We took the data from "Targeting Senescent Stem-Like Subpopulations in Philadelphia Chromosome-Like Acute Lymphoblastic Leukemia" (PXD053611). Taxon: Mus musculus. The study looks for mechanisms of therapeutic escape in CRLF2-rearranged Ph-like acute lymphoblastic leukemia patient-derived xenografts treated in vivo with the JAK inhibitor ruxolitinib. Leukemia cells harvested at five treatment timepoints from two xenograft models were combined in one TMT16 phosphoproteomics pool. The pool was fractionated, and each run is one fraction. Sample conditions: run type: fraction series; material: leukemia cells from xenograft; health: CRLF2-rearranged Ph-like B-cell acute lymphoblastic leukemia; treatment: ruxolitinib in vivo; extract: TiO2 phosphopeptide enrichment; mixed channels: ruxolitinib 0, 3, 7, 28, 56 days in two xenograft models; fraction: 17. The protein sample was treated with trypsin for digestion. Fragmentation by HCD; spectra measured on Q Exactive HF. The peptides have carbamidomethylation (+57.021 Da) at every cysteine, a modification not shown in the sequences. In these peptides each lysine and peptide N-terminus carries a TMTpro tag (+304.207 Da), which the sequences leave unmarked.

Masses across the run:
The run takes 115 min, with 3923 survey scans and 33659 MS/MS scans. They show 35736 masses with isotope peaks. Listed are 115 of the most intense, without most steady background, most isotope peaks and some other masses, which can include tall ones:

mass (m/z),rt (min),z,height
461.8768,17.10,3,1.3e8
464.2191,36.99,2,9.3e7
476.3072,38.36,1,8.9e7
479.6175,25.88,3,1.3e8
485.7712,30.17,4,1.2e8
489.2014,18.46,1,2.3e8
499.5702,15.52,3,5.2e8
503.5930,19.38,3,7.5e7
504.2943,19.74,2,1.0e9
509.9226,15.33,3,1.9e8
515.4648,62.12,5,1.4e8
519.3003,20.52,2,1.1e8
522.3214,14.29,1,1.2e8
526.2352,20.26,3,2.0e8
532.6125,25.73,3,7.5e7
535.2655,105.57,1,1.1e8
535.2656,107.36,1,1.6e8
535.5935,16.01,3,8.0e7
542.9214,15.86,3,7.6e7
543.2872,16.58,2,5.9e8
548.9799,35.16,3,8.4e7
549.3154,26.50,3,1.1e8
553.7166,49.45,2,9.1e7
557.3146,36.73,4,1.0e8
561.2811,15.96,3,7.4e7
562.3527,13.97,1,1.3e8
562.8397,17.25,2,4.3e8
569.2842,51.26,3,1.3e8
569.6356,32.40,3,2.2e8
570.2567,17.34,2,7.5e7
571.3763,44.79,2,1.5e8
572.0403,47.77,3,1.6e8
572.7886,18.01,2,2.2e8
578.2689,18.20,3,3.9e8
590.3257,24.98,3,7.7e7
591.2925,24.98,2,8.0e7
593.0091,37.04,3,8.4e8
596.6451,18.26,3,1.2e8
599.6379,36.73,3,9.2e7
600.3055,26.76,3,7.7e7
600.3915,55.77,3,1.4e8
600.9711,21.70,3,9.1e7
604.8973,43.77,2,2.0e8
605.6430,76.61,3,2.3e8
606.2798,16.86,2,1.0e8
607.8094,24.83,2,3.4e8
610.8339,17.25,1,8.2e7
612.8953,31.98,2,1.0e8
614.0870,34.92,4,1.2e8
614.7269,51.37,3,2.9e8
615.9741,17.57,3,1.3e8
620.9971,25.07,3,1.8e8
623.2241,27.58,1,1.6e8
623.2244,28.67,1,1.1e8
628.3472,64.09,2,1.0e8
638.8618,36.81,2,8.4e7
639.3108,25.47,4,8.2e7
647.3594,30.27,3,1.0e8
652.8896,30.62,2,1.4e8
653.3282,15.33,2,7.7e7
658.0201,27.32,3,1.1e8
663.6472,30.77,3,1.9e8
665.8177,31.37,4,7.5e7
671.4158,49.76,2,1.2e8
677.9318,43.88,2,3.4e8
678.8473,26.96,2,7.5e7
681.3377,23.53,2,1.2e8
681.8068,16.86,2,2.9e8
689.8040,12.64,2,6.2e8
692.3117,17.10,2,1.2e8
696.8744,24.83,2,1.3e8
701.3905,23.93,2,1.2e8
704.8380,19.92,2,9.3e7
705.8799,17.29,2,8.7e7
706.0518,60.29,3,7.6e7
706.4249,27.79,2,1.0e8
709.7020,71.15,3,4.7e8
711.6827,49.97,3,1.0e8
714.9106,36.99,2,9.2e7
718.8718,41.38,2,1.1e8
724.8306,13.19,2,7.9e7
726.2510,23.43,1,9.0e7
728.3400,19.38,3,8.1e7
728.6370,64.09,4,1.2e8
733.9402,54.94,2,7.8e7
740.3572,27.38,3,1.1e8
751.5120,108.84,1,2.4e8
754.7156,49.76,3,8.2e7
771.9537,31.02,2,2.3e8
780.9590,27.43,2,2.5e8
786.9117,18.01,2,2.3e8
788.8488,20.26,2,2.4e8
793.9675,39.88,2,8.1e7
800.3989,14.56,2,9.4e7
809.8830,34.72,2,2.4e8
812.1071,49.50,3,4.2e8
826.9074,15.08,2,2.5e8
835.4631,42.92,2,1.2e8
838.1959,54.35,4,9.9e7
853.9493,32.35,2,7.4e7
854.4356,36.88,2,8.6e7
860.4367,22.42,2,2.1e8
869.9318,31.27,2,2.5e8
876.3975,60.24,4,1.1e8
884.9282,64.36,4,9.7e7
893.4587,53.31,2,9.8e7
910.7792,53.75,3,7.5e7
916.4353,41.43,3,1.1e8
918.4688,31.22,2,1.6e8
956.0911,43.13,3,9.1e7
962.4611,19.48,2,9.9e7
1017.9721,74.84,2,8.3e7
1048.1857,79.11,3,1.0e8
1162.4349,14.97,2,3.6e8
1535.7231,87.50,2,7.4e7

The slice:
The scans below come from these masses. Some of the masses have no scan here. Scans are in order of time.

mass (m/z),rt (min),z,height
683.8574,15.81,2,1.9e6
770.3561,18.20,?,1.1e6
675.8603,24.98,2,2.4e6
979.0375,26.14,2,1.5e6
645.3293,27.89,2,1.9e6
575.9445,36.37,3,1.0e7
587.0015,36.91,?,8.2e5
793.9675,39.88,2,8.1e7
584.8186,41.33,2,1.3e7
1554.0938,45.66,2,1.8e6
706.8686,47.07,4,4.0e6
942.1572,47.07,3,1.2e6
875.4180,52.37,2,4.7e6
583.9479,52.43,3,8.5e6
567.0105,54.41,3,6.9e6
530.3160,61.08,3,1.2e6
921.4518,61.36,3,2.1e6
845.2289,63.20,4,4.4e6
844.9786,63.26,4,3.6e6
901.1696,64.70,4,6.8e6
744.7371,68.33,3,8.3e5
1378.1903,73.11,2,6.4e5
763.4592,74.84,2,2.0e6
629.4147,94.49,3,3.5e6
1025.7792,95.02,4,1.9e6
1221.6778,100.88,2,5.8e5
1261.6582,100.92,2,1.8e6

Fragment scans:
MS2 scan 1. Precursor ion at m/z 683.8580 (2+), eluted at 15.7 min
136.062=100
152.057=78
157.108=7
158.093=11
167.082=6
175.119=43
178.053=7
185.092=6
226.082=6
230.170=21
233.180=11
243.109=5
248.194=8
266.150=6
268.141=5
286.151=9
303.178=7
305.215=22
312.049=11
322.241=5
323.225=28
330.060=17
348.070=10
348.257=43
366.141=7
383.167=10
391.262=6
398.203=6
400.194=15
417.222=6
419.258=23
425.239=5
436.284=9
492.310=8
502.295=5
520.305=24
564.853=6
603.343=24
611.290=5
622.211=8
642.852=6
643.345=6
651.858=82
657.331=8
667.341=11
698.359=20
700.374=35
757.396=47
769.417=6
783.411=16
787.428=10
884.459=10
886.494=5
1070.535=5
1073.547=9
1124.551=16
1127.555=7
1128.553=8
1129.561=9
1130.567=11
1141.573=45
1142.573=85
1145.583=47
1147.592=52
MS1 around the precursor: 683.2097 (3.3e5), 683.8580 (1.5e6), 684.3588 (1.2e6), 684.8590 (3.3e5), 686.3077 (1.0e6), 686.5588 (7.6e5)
Sequences that fit:
#1 NTM[+15.9949]PSVNQR, probability 99%
Peak identities:
y1 175.119
y2 303.178
y3 417.222
y6 700.374
b1 419.258
b2 520.305
b3 667.341
y1-18 157.108
y1-17 158.093
y2-17 286.151
y3-17 400.194
y7-64 783.411
y8-64 884.459
b2-18 502.295
b3-64 603.343
b5-64 787.428
b6-64 886.494
a1 391.262
a2 492.310
p-64^2 651.858
intact tag 305.215

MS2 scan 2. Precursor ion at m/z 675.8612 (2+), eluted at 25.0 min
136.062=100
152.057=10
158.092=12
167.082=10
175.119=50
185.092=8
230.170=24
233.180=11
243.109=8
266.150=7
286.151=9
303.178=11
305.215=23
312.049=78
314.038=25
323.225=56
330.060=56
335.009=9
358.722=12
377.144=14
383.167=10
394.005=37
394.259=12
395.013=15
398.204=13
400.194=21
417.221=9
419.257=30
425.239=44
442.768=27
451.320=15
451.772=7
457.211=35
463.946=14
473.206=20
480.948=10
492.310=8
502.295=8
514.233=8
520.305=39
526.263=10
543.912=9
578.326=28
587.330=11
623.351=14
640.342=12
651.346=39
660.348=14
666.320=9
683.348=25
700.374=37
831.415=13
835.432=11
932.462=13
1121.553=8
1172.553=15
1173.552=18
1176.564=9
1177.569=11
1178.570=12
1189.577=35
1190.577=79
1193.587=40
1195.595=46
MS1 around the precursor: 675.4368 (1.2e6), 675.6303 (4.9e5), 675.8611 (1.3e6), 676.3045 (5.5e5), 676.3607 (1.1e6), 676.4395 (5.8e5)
Against scan 1, this peptide measures about 15.99 Da lighter. Recurring here: that scan's b1, b2, y1, y2, y3 and y6. Shifted by that mass: that scan's b3 to 651.346.
Sequences that fit:
#1 NTMPSVNQR, probability 99%
Peak identities:
y1 175.119
y2 303.178
y3 417.221
y6 700.374
y7 831.415
y8 932.462
b1 419.257
b2 520.305
b3 651.346
b5 835.432
y1-17 158.092
y2-17 286.151
y3-17 400.194
y6-17 683.348
b2-18 502.295
a2 492.310
a3 623.351
int(PSVN) 398.204
int(PSVNQ) 526.263
intact tag 305.215

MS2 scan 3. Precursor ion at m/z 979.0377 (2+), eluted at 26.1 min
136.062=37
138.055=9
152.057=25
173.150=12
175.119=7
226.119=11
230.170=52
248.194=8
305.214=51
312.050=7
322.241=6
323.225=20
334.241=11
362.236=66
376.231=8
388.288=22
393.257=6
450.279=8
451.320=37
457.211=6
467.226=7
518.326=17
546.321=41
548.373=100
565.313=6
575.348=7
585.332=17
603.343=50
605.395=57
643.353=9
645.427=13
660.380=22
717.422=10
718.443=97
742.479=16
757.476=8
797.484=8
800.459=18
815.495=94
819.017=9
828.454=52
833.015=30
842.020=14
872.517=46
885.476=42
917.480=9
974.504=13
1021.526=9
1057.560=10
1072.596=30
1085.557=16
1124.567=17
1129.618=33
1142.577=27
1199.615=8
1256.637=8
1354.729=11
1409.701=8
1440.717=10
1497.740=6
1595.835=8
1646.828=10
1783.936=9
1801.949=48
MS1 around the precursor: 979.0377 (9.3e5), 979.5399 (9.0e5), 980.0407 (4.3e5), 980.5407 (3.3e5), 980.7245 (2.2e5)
Sequences that fit:
#1 GPSGPQGP[+15.9949]SGPP[+15.9949]GPK, probability 75%
Peak identities:
y1 451.320
y2 548.373
y3 605.395
y4 718.443
y5 815.495
y6 872.517
y8 1072.596
y9 1129.618
y9^2 565.313
y11 1354.729
y14 1595.835
b1 362.236
b3 546.321
b4 603.343
b6 828.454
b7 885.476
b9 1085.557
b10 1142.577
b13 1409.701
b4-18 585.332
b10-18 1124.567
a1 334.241
a3 518.326
a4 575.348
a6 800.459
a9 1057.560
int(PQ) 226.119
int(PSGPQ) 467.226
intact tag 305.214

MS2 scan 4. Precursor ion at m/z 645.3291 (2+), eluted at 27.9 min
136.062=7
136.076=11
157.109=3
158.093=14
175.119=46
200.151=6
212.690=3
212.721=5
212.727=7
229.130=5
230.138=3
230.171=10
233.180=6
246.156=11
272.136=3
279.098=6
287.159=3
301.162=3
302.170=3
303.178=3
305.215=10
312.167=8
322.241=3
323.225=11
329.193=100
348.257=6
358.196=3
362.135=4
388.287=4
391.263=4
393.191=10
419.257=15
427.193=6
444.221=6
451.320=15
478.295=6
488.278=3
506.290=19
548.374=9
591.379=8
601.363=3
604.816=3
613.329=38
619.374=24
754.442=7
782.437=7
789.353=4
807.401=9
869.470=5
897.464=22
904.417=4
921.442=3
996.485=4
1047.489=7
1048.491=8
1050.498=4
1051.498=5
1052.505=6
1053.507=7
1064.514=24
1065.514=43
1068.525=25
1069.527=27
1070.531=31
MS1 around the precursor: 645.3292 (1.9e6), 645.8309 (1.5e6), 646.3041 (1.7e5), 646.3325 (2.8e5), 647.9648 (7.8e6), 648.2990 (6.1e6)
Sequences that fit:
#1 NSLYDM[+15.9949]AR, probability 99%
Peak identities:
y1 175.119
y2 246.156
y3 393.191
b1 419.257
b2 506.290
b3 619.374
b4 782.437
b5 897.464
y1-18 157.109
y1-17 158.093
y2-17 229.130
y3-64 329.193
y4-64 444.221
y7-64 807.401
y7-18^2 427.193
b2-18 488.278
b3-18 601.363
a1 391.263
a2 478.295
a3 591.379
a4 754.442
a5 869.470
p-64^2 613.329
Imm-Y 136.076
intact tag 305.215

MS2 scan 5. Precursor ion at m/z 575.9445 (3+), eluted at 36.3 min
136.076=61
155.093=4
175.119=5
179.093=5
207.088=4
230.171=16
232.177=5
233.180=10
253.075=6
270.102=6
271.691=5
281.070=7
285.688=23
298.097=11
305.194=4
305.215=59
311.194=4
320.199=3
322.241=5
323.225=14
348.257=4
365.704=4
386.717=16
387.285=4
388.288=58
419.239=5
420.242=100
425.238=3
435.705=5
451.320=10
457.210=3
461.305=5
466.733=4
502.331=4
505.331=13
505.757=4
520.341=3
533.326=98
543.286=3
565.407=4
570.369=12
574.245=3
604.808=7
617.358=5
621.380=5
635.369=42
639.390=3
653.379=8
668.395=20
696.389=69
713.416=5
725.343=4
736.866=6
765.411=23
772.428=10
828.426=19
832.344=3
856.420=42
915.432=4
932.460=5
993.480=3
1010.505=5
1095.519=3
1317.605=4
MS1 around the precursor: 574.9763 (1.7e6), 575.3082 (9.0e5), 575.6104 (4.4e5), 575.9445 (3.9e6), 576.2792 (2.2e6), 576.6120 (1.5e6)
Sequences that fit:
#1 DLYCHKS[+79.9663]D, probability 99%
Peak identities:
y4^2 435.705
b1 420.242
b2 533.326
b3 696.389
b4 856.420
b5 993.480
y3-98 635.369
y4-98 772.428
y4-98^2 386.717
y5-98 932.460
y5-98^2 466.733
y6-98 1095.519
y7-98^2 604.808
a2 505.331
a3 668.395
a4 828.426
p-98^3 543.286
int(CH-28) 270.102
int(CH) 298.097
int(HK) 570.369
int(LYCH) 574.245
Imm-Y 136.076
intact tag 305.215

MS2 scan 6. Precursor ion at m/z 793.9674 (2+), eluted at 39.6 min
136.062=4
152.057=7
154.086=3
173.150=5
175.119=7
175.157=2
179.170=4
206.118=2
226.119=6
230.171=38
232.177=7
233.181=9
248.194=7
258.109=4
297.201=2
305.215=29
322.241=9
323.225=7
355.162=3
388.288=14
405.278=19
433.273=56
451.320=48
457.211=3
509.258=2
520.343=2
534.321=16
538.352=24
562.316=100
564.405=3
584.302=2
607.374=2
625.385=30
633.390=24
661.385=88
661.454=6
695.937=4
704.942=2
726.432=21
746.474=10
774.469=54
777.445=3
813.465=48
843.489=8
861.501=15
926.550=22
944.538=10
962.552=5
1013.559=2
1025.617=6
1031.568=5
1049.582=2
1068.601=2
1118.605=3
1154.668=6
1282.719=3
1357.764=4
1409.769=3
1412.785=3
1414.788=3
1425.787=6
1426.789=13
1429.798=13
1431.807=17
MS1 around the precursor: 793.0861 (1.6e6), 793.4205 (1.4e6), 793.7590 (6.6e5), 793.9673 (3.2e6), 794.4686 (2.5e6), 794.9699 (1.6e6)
Sequences that fit:
#1 QEVISTSSK, probability 99%
Peak identities:
y1 451.320
y2 538.352
y3 625.385
y4 726.432
y5 813.465
y6 926.550
y7 1025.617
y8 1154.668
b1 433.273
b2 562.316
b3 661.385
b4 774.469
b5 861.501
b6 962.552
b7 1049.582
y2-18 520.343
y3-18 607.374
b5-18 843.489
b6-18 944.538
b7-18 1031.568
b8-18 1118.605
a1 405.278
a2 534.321
a3 633.390
a4 746.474
intact tag 305.215

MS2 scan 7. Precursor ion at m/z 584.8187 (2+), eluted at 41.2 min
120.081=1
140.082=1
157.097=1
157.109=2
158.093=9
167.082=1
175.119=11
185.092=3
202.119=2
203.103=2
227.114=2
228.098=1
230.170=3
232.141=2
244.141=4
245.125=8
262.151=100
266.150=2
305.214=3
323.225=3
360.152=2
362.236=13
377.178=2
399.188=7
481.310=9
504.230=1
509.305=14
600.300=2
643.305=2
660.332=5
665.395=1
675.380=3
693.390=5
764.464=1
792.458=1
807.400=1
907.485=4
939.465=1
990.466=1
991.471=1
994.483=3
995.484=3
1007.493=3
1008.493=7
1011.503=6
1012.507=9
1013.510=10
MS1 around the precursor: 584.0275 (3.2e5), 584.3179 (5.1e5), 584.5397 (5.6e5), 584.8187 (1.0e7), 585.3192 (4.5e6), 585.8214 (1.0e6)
Sequences that fit:
#1 GFPSVDSR, probability 99%
Peak identities:
y1 175.119
y2 262.151
y3 377.178
y6 660.332
y7 807.400
b1 362.236
b2 509.305
b4 693.390
b5 792.458
b6 907.485
y1-18 157.109
y1-17 158.093
y2-18 244.141
y2-17 245.125
y3-17 360.152
y6-17 643.305
b4-18 675.380
a2 481.310
a4 665.395
a5 764.464
int(PS-28) 157.097
int(PS-18) 167.082
int(PS) 185.092
int(PSVD) 399.188
Imm-F 120.081
intact tag 305.214

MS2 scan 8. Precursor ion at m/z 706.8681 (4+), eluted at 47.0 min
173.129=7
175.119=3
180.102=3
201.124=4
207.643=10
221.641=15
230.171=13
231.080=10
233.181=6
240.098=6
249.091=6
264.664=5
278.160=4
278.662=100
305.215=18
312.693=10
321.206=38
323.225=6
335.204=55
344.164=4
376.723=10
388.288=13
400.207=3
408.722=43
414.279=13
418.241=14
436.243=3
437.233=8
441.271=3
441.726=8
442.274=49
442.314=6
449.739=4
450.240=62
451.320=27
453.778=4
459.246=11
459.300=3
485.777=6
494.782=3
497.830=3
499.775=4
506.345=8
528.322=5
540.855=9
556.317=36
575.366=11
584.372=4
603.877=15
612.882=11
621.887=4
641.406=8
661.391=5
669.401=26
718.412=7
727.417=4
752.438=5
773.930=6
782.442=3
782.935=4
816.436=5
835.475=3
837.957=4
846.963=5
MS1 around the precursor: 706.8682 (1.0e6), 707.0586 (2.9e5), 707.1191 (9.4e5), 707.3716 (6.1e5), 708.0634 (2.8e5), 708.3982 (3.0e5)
Sequences that fit:
#1 HNLM[+15.9949]TVEQNN[+0.9840]GS[+79.9663]SQKK, probability 60%
#2 HNLM[+15.9949]TVEQN[+0.9840]NGS[+79.9663]SQKK, probability 10%
Peak identities under the best match:
y1 451.320
y2^2 442.314
y3^2 506.345
b1 442.274
b1^2 221.641
b2 556.317
b2^2 278.662
b3 669.401
b3^2 335.204
b4 816.436
b4^2 408.722
b5^2 459.246
y3-17^2 497.830
y4-18^2 540.855
y5-98^2 584.372
y6-98^2 612.882
y8-98^2 727.417
b4-64 752.438
b4-17^2 400.207
b5-18^2 450.240
b6-18^2 499.775
a1 414.279
a2 528.322
a3 641.406
int(TV-28) 173.129
int(TV) 201.124
int(M[+15.9949]T-18) 231.080
int(M[+15.9949]T) 249.091
intact tag 305.215

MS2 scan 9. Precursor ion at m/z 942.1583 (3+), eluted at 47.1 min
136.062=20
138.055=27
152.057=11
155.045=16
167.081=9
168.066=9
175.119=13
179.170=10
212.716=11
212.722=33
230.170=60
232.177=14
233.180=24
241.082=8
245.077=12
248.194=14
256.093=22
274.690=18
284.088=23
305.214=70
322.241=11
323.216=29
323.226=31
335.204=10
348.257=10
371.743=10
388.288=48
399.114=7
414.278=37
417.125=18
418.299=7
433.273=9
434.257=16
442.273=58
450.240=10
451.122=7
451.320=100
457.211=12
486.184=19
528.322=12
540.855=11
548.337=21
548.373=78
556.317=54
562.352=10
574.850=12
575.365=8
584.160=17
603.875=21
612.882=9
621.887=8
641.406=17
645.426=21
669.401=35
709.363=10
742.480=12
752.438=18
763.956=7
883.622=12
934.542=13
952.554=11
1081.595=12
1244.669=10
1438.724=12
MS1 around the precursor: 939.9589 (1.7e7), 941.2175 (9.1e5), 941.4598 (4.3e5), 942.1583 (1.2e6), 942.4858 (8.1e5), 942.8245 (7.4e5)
Sequences that fit:
#1 HNLM[+15.9949]T[+79.9663]VEQNNGSSQKK picked at isotope +1, probability 30%
Peak identities:
y1 451.320
y2 883.622
y6^2 621.887
b1 442.273
b2 556.317
b3 669.401
b3^2 335.204
y4-18^2 540.855
y6-18^2 612.882
b4-64 752.438
b5-98^2 450.240
a1 414.278
a2 528.322
a3 641.406
intact tag 305.214

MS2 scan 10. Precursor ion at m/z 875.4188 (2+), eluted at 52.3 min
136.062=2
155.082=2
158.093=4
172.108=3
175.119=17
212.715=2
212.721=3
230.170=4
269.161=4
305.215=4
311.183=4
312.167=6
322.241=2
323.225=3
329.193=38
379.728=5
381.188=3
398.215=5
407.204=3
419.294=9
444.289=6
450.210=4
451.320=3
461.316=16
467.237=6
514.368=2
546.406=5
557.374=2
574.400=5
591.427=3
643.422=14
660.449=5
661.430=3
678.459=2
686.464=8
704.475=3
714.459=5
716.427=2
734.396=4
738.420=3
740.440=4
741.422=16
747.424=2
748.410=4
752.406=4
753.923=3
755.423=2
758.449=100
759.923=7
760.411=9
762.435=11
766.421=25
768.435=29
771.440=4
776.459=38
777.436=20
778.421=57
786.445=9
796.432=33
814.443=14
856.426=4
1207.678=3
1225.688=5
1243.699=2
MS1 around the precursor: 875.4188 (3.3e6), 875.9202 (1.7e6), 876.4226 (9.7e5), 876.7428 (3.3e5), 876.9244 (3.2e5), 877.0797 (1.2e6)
Sequences that fit:
#1 RIS[+79.9663]DPLTSS[+79.9663]PGR, probability 95%
Peak identities:
y1 175.119
y3 329.193
b1 461.316
b2 574.400
b4 856.426
y1-17 158.093
y3-18 311.183
y3-17 312.167
y4-98 398.215
y8-98 796.432
b2-17 557.374
b3-98 643.422
b4-98 758.449
a2 546.406
intact tag 305.215

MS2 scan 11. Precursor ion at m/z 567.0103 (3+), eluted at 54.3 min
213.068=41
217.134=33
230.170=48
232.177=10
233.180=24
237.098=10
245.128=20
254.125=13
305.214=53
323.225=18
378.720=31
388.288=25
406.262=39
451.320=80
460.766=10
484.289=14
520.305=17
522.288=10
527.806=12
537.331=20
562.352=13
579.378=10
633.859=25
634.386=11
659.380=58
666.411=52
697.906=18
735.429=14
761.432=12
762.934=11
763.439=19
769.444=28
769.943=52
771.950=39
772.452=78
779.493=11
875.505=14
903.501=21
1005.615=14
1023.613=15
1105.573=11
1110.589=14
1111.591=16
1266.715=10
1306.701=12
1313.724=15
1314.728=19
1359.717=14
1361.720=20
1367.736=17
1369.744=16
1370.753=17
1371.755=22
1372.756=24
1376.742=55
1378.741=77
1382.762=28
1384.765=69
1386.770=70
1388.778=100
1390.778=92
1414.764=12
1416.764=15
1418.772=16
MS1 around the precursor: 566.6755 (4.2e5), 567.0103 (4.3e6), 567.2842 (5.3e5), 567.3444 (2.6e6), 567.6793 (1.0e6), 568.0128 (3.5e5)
Sequences that fit:
#1 TNRPFISQK, probability 99%
Peak identities:
y1 451.320
y2 579.378
y3 666.411
y4 779.493
y6 1023.613
b1 406.262
b2 520.305
b5^2 460.766
y2-17 562.352
b3-17 659.380
b4-17^2 378.720
b5-17 903.501
intact tag 305.214

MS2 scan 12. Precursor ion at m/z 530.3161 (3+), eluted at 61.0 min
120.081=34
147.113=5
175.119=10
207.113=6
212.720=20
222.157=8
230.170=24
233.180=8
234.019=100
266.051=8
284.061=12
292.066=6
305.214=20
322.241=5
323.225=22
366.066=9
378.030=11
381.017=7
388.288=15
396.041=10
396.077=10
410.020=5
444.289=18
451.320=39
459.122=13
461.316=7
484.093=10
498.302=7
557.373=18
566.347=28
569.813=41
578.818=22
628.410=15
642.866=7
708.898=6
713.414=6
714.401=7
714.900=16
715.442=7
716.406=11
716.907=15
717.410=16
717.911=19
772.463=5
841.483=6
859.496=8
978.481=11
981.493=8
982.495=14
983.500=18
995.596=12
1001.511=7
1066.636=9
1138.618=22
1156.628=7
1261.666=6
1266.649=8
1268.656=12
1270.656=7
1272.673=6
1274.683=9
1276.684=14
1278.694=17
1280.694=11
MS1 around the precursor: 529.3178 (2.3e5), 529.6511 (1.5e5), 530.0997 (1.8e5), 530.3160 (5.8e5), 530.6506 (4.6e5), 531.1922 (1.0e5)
Sequences that fit:
#1 RLASGSFDK, probability 99%
Peak identities:
y1 451.320
y2 566.347
y3 713.414
b1 461.316
b3^2 323.225
b8 1138.618
b8^2 569.813
b2-17 557.373
b3-17 628.410
b4-17 715.442
b5-17 772.463
b6-17 859.496
Imm-F 120.081
intact tag 305.214

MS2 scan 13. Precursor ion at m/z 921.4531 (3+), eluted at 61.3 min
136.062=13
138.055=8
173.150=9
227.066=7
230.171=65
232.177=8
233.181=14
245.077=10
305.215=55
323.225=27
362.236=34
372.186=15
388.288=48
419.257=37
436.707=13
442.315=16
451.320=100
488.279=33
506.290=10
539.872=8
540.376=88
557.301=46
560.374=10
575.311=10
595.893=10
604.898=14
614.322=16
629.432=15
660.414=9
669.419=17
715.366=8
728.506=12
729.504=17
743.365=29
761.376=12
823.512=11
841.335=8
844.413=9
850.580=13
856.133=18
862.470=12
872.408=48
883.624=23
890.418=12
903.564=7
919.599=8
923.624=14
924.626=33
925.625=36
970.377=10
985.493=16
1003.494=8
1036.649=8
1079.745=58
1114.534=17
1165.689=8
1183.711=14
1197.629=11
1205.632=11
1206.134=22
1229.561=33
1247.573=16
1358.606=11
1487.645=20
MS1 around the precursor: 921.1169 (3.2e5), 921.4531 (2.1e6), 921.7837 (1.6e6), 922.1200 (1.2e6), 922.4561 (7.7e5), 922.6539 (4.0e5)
Sequences that fit:
#1 GGS[+79.9663]S[+79.9663]GEELEDEEPVKK, probability 99%
Peak identities:
y1 451.320
y2 883.624
y2^2 442.315
y4 1079.745
y4^2 540.376
y5^2 604.898
y6^2 669.419
b1 362.236
b2 419.257
y5-18^2 595.893
y6-18^2 660.414
b3-98 488.279
b6-98 841.335
b7-98 970.377
int(PVK) 629.432
intact tag 305.215

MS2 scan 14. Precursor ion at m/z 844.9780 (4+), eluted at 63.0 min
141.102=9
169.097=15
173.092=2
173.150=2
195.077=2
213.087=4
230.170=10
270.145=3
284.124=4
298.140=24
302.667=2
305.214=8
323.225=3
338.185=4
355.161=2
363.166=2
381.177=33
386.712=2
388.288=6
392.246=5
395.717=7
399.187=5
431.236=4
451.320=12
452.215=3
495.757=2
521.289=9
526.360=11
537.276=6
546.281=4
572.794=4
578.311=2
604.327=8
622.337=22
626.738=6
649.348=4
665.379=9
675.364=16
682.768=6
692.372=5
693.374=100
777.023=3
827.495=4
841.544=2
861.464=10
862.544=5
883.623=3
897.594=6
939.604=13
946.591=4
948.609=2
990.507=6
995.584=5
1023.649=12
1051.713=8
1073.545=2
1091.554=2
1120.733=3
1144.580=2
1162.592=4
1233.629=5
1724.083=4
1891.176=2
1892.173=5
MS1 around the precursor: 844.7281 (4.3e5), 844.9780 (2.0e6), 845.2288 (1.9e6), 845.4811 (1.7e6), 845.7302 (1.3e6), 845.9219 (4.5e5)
Sequences that fit:
#1 SETAPAETAAPAPVEKS[+79.9663]PAKK, probability 99%
Peak identities:
y1 451.320
y2 883.623
y4 1051.713
y4^2 526.360
b1 392.246
b2 521.289
b3 622.337
b4 693.374
b6 861.464
b7 990.507
b8 1091.554
b9 1162.592
b10 1233.629
y5-98 1120.733
y6-98^2 777.023
y7-98^2 841.544
y9-98^2 939.604
y11-98^2 1023.649
b3-18 604.327
b4-18 675.364
b8-18 1073.545
b9-18 1144.580
a4 665.379
int(AP-28) 141.102
int(AP) 169.097
int(TA) 173.092
int(TAP) 270.145
int(PAE) 298.140
int(ETAP) 399.187
intact tag 305.214

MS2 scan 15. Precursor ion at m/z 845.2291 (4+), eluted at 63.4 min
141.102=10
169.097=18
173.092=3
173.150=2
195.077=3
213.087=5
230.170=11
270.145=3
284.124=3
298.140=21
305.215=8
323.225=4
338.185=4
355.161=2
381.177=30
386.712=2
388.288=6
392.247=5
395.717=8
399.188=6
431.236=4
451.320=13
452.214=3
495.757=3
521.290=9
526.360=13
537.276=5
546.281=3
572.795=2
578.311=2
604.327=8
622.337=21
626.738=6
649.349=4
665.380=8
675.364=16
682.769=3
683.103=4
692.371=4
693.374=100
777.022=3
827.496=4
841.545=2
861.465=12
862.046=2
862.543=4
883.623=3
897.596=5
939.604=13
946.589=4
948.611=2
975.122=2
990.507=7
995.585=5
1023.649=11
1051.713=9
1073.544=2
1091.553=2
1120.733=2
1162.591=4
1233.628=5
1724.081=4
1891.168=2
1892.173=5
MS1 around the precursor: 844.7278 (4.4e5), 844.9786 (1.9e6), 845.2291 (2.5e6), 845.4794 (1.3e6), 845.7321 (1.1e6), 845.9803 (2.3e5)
Sequences that fit:
#1 SETAPAETAAPAPVEKS[+79.9663]PAKK picked at isotope +1, probability 99%
Peak identities:
y1 451.320
y2 883.623
y4 1051.713
y4^2 526.360
b1 392.247
b2 521.290
b3 622.337
b4 693.374
b6 861.465
b7 990.507
b8 1091.553
b9 1162.591
b10 1233.628
y5-98 1120.733
y6-98^2 777.022
y7-98^2 841.545
y9-98^2 939.604
y10-98^2 975.122
y11-98^2 1023.649
b3-18 604.327
b4-18 675.364
b8-18 1073.544
a4 665.380
int(AP-28) 141.102
int(AP) 169.097
int(TA) 173.092
int(TAP) 270.145
int(PAE) 298.140
int(ETAP) 399.188
intact tag 305.215

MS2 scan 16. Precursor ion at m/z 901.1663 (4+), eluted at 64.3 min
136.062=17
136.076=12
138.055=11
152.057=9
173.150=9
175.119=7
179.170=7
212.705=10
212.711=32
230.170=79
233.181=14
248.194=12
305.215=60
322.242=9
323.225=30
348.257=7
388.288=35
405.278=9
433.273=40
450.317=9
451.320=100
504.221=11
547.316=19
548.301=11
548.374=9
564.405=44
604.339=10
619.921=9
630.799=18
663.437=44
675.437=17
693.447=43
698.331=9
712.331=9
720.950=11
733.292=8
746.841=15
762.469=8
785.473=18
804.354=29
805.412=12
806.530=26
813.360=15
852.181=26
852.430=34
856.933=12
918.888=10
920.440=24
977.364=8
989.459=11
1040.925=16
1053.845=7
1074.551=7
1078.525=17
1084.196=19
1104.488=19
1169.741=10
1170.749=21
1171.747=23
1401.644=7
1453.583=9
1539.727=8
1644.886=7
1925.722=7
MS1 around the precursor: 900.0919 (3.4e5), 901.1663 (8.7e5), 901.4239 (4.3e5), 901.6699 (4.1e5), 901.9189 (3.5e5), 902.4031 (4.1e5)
Sequences that fit:
#1 QNGSNDS[+79.9663]DRYS[+79.9663]DNDEDSKIELK, probability 80%
#2 QNGSNDS[+79.9663]DRY[+79.9663]SDNDEDSKIELK, probability 15%
Localization is not certain.
Peak identities under the best match:
y1 451.320
y2 564.405
y3 693.447
y4 806.530
y5^2 619.921
y6^2 663.437
y7^2 720.950
y8^2 785.473
b1 433.273
b2 547.316
b3 604.339
b5 805.412
b6 920.440
y3-18 675.437
b7-98 989.459
b8-98 1104.488
b9-98^2 630.799
b10-98^2 712.331
a1 405.278
int(SKIE) 762.469
Imm-Y 136.076
intact tag 305.215

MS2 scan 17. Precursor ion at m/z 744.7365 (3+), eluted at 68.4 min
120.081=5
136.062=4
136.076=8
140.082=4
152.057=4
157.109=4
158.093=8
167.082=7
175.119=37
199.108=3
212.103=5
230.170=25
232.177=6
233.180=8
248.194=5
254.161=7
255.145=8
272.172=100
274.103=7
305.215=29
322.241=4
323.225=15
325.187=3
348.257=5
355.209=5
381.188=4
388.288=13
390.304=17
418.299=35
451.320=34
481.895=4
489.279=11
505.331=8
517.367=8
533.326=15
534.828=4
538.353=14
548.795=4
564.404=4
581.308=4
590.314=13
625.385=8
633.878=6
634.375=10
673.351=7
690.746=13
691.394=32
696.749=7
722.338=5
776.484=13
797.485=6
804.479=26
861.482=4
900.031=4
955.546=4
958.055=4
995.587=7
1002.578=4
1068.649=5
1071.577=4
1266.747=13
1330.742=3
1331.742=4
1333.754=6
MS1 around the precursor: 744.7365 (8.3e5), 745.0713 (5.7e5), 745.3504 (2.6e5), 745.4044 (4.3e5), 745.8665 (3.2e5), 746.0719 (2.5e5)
Sequences that fit:
#1 ISEGLPTPTKM[+15.9949]T[+79.9663]PR, probability 95%
Peak identities:
y1 175.119
y2 272.172
b1 418.299
b2 505.331
b3 634.375
b4 691.394
b5 804.479
b7 1002.578
y1-18 157.109
y1-17 158.093
y2-18 254.161
y2-17 255.145
y3-98 355.209
y9-98 1330.742
a1 390.304
a5 776.484
int(PT) 199.108
int(SEG) 274.103
intact tag 305.215
y9-98 iso1 1331.742

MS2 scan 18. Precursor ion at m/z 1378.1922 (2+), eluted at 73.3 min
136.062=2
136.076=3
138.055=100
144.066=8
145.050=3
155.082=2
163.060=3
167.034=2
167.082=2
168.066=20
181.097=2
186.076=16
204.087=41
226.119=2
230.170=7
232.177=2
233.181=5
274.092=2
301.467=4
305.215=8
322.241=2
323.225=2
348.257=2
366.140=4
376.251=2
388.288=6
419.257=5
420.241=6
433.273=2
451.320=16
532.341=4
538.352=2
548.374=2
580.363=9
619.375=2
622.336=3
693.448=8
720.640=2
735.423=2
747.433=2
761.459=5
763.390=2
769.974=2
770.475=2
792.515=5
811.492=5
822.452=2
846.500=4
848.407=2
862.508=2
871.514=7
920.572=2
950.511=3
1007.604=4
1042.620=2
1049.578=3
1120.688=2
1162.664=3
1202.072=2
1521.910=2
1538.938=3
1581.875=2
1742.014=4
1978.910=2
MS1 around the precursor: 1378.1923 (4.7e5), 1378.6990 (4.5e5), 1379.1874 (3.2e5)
Sequences that fit:
#1 N[+1216.4229]ISQVLEK, probability 90%
Peak identities:
y1 451.320
y2 580.363
y3 693.448
y4 792.515
y5 920.572
y6 1007.604
y7 1120.688
b1 419.257
b2 532.341
b3 619.375
b4 747.433
b5 846.500
oxonium HexNAc fragment 138.055
oxonium HexNAc fragment 144.066
oxonium HexNAc-2H2O 168.066
oxonium HexNAc-H2O 186.076
oxonium HexNAc 204.087
oxonium HexHexNAc 366.140
Y0^2 769.974
Y1^2 871.514
Y0 1538.938
Y1 1742.014
intact tag 305.215
Y0^2 iso1 770.475

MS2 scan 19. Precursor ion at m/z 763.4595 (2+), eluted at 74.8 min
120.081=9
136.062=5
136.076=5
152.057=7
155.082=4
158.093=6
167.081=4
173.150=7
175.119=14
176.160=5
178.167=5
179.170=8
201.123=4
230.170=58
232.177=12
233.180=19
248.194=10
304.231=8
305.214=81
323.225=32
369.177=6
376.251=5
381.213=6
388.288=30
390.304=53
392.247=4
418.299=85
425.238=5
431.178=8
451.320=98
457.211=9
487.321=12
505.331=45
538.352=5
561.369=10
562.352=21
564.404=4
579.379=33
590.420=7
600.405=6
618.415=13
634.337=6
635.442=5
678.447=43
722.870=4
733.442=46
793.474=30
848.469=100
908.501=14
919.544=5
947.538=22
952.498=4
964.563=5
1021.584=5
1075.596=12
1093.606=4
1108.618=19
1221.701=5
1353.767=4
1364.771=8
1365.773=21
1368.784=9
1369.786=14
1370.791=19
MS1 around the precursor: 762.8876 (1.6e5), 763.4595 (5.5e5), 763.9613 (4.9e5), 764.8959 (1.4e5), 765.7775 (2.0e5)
Sequences that fit:
#1 LSLDDVQK, probability 99%
Peak identities:
y1 451.320
y2 579.379
y3 678.447
y4 793.474
y5 908.501
y6 1021.584
y7 1108.618
b1 418.299
b2 505.331
b3 618.415
b4 733.442
b5 848.469
b6 947.538
b7 1075.596
y2-18 561.369
y2-17 562.352
b2-18 487.321
b3-18 600.405
a1 390.304
a3 590.420
a6 919.544
int(SL) 201.123
int(SLDD) 431.178
intact tag 305.214

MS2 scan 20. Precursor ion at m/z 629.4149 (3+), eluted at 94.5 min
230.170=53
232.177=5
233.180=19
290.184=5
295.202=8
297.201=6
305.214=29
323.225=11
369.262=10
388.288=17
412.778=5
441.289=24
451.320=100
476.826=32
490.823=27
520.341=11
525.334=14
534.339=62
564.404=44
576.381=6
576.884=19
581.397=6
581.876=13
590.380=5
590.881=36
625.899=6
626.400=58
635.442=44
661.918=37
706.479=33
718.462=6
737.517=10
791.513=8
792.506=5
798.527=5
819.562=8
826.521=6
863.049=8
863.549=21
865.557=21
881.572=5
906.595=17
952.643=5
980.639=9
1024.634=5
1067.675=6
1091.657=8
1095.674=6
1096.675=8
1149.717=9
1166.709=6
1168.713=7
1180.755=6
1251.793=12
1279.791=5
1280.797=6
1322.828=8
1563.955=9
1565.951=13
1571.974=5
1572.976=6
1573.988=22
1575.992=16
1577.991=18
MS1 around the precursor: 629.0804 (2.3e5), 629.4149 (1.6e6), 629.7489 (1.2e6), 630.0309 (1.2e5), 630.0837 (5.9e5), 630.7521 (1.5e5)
Sequences that fit:
#1 KSGSVVRLK, probability 55%
#2 KSGVSVRLK, probability 35%
The order of two neighbouring residues is in doubt.
Peak identities under the best match:
y1 451.320
y2 564.404
y8 1149.717
b1 737.517
b1^2 369.262
b2^2 412.778
b3 881.572
b3^2 441.289
b5 1067.675
b5^2 534.339
b7 1322.828
b7^2 661.918
b8^2 718.462
b5-18^2 525.334
intact tag 305.214

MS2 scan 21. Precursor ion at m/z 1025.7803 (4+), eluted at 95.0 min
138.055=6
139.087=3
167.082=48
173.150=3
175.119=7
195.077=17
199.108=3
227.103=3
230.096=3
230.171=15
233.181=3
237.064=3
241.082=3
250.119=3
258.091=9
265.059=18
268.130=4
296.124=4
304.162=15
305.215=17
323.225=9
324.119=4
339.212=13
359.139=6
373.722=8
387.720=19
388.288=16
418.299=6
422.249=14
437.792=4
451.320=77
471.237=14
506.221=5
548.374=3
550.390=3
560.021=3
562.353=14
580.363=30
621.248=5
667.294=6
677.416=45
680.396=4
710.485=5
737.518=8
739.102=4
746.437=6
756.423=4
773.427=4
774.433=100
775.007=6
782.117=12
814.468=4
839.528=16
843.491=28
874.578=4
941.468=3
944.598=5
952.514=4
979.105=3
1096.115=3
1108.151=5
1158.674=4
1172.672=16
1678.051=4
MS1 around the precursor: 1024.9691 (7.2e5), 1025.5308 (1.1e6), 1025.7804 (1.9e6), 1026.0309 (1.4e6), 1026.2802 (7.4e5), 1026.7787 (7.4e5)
Sequences that fit:
#1 KHIKEEPLS[+79.9663]EEEPCTSTAVPS[+79.9663]PEK picked at isotope +1, probability 98%
Peak identities:
y1 451.320
y2 580.363
y3 677.416
y3^2 339.212
y5 941.468
y5^2 471.237
b1 737.518
b2 874.578
b2^2 437.792
b4^2 710.485
b5^2 775.007
b6 1678.051
b6^2 839.528
b6^3 560.021
b8^2 944.598
y2-18 562.353
y4-98 746.437
y4-98^2 373.722
y5-98 843.491
y5-98^2 422.249
b9-98^2 979.105
b11-98^2 1108.151
b12-98^2 1172.672
int(EP-28) 199.108
int(EP) 227.103
int(PC-28) 230.096
int(PS[+79.9663]-28) 237.064
int(PC) 258.091
int(PS[+79.9663]) 265.059
int(PCT) 359.139
intact tag 305.215

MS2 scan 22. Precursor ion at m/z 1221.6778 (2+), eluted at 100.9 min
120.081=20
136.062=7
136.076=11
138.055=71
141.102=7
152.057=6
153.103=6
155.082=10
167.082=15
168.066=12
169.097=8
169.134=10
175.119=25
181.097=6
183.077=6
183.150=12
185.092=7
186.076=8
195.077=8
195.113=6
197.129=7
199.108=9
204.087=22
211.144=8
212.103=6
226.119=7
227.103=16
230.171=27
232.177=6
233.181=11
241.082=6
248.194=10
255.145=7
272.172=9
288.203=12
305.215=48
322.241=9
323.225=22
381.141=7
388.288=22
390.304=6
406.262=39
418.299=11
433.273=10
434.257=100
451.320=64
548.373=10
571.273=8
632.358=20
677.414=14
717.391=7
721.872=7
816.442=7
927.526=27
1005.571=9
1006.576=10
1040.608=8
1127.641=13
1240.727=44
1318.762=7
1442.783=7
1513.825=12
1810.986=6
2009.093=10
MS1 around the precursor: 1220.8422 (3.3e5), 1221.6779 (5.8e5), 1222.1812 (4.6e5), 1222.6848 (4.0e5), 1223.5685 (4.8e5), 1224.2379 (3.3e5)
Sequences that fit:
#1 EPTPSIASDISLPIATQELR, probability 99%
Peak identities:
y1 175.119
y2 288.203
y6 717.391
y8 927.526
y9 1040.608
y10 1127.641
y11 1240.727
y13 1442.783
y14 1513.825
y17 1810.986
y19 2009.093
b1 434.257
b3 632.358
b5 816.442
a1 406.262
int(PSIASD) 571.273
intact tag 305.215

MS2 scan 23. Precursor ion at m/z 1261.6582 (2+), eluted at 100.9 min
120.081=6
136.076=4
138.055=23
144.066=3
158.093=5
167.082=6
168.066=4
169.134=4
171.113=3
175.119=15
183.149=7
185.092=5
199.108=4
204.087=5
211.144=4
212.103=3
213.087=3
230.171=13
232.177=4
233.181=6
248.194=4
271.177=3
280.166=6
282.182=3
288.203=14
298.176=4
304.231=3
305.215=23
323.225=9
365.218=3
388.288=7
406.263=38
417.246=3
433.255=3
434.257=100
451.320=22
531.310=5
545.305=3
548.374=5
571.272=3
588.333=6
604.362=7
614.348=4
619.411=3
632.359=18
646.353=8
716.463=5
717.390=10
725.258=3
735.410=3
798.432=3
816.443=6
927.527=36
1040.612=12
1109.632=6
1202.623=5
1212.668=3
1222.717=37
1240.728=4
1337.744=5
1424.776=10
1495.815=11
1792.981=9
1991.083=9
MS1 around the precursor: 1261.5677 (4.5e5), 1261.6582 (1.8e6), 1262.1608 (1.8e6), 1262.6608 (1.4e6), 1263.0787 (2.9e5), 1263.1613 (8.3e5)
Relative to scan 22, this peptide measures about 79.96 Da heavier. The peaks in common include scan 22's b1, b3, b5, y1, y2, y6, y8 and y9.
Sequences that fit:
#1 EPTPSIASDIS[+79.9663]LPIATQELR, probability 99%
Peak identities:
y1 175.119
y2 288.203
y3 417.246
y4 545.305
y5 646.353
y6 717.390
y8 927.527
y9 1040.612
b1 434.257
b2 531.310
b3 632.359
b5 816.443
b9 1202.623
y1-17 158.093
y2-17 271.177
y10-98 1109.632
y11-98 1222.717
y12-98 1337.744
y13-98 1424.776
y14-98 1495.815
y17-98 1792.981
y19-98 1991.083
b3-18 614.348
b5-18 798.432
a1 406.263
a3 604.362
p-98^2 1212.668
int(PS-18) 167.082
int(PT-28) 171.113
int(LP-28) 183.149
int(PS) 185.092
int(PT) 199.108
int(LP) 211.144
int(PSI-18) 280.166
int(PIA) 282.182
int(PSI) 298.176
int(PSIASD) 571.272
intact tag 305.215

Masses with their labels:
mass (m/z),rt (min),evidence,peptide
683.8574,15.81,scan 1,NTM[+15.9949]PSVNQR
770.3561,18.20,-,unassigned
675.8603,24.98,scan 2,NTMPSVNQR
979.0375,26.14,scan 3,GPSGPQGP[+15.9949]SGPP[+15.9949]GPK (uncertain)
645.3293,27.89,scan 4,NSLYDM[+15.9949]AR
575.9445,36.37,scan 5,DLYCHKS[+79.9663]D
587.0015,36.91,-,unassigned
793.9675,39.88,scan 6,QEVISTSSK
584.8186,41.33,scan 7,GFPSVDSR
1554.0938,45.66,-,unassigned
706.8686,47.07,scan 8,HNLM[+15.9949]TVEQNN[+0.9840]GS[+79.9663]SQKK (uncertain)
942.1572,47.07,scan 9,HNLM[+15.9949]T[+79.9663]VEQNNGSSQKK picked at isotope +1 (only a guess)
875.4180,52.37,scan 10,RIS[+79.9663]DPLTSS[+79.9663]PGR
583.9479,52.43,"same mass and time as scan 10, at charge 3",RIS[+79.9663]DPLTSS[+79.9663]PGR
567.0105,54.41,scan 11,TNRPFISQK
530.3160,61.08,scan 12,RLASGSFDK
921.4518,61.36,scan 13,GGS[+79.9663]S[+79.9663]GEELEDEEPVKK
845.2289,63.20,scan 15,SETAPAETAAPAPVEKS[+79.9663]PAKK picked at isotope +1
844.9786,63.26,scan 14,SETAPAETAAPAPVEKS[+79.9663]PAKK
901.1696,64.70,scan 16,QNGSNDS[+79.9663]DRYS[+79.9663]DNDEDSKIELK (site uncertain)
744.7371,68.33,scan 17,ISEGLPTPTKM[+15.9949]T[+79.9663]PR
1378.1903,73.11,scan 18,N[+1216.4229]ISQVLEK
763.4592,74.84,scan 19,LSLDDVQK
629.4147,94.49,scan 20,KSGSVVRLK (uncertain)
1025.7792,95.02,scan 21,KHIKEEPLS[+79.9663]EEEPCTSTAVPS[+79.9663]PEK picked at isotope +1
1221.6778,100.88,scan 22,EPTPSIASDISLPIATQELR
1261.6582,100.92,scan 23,EPTPSIASDIS[+79.9663]LPIATQELR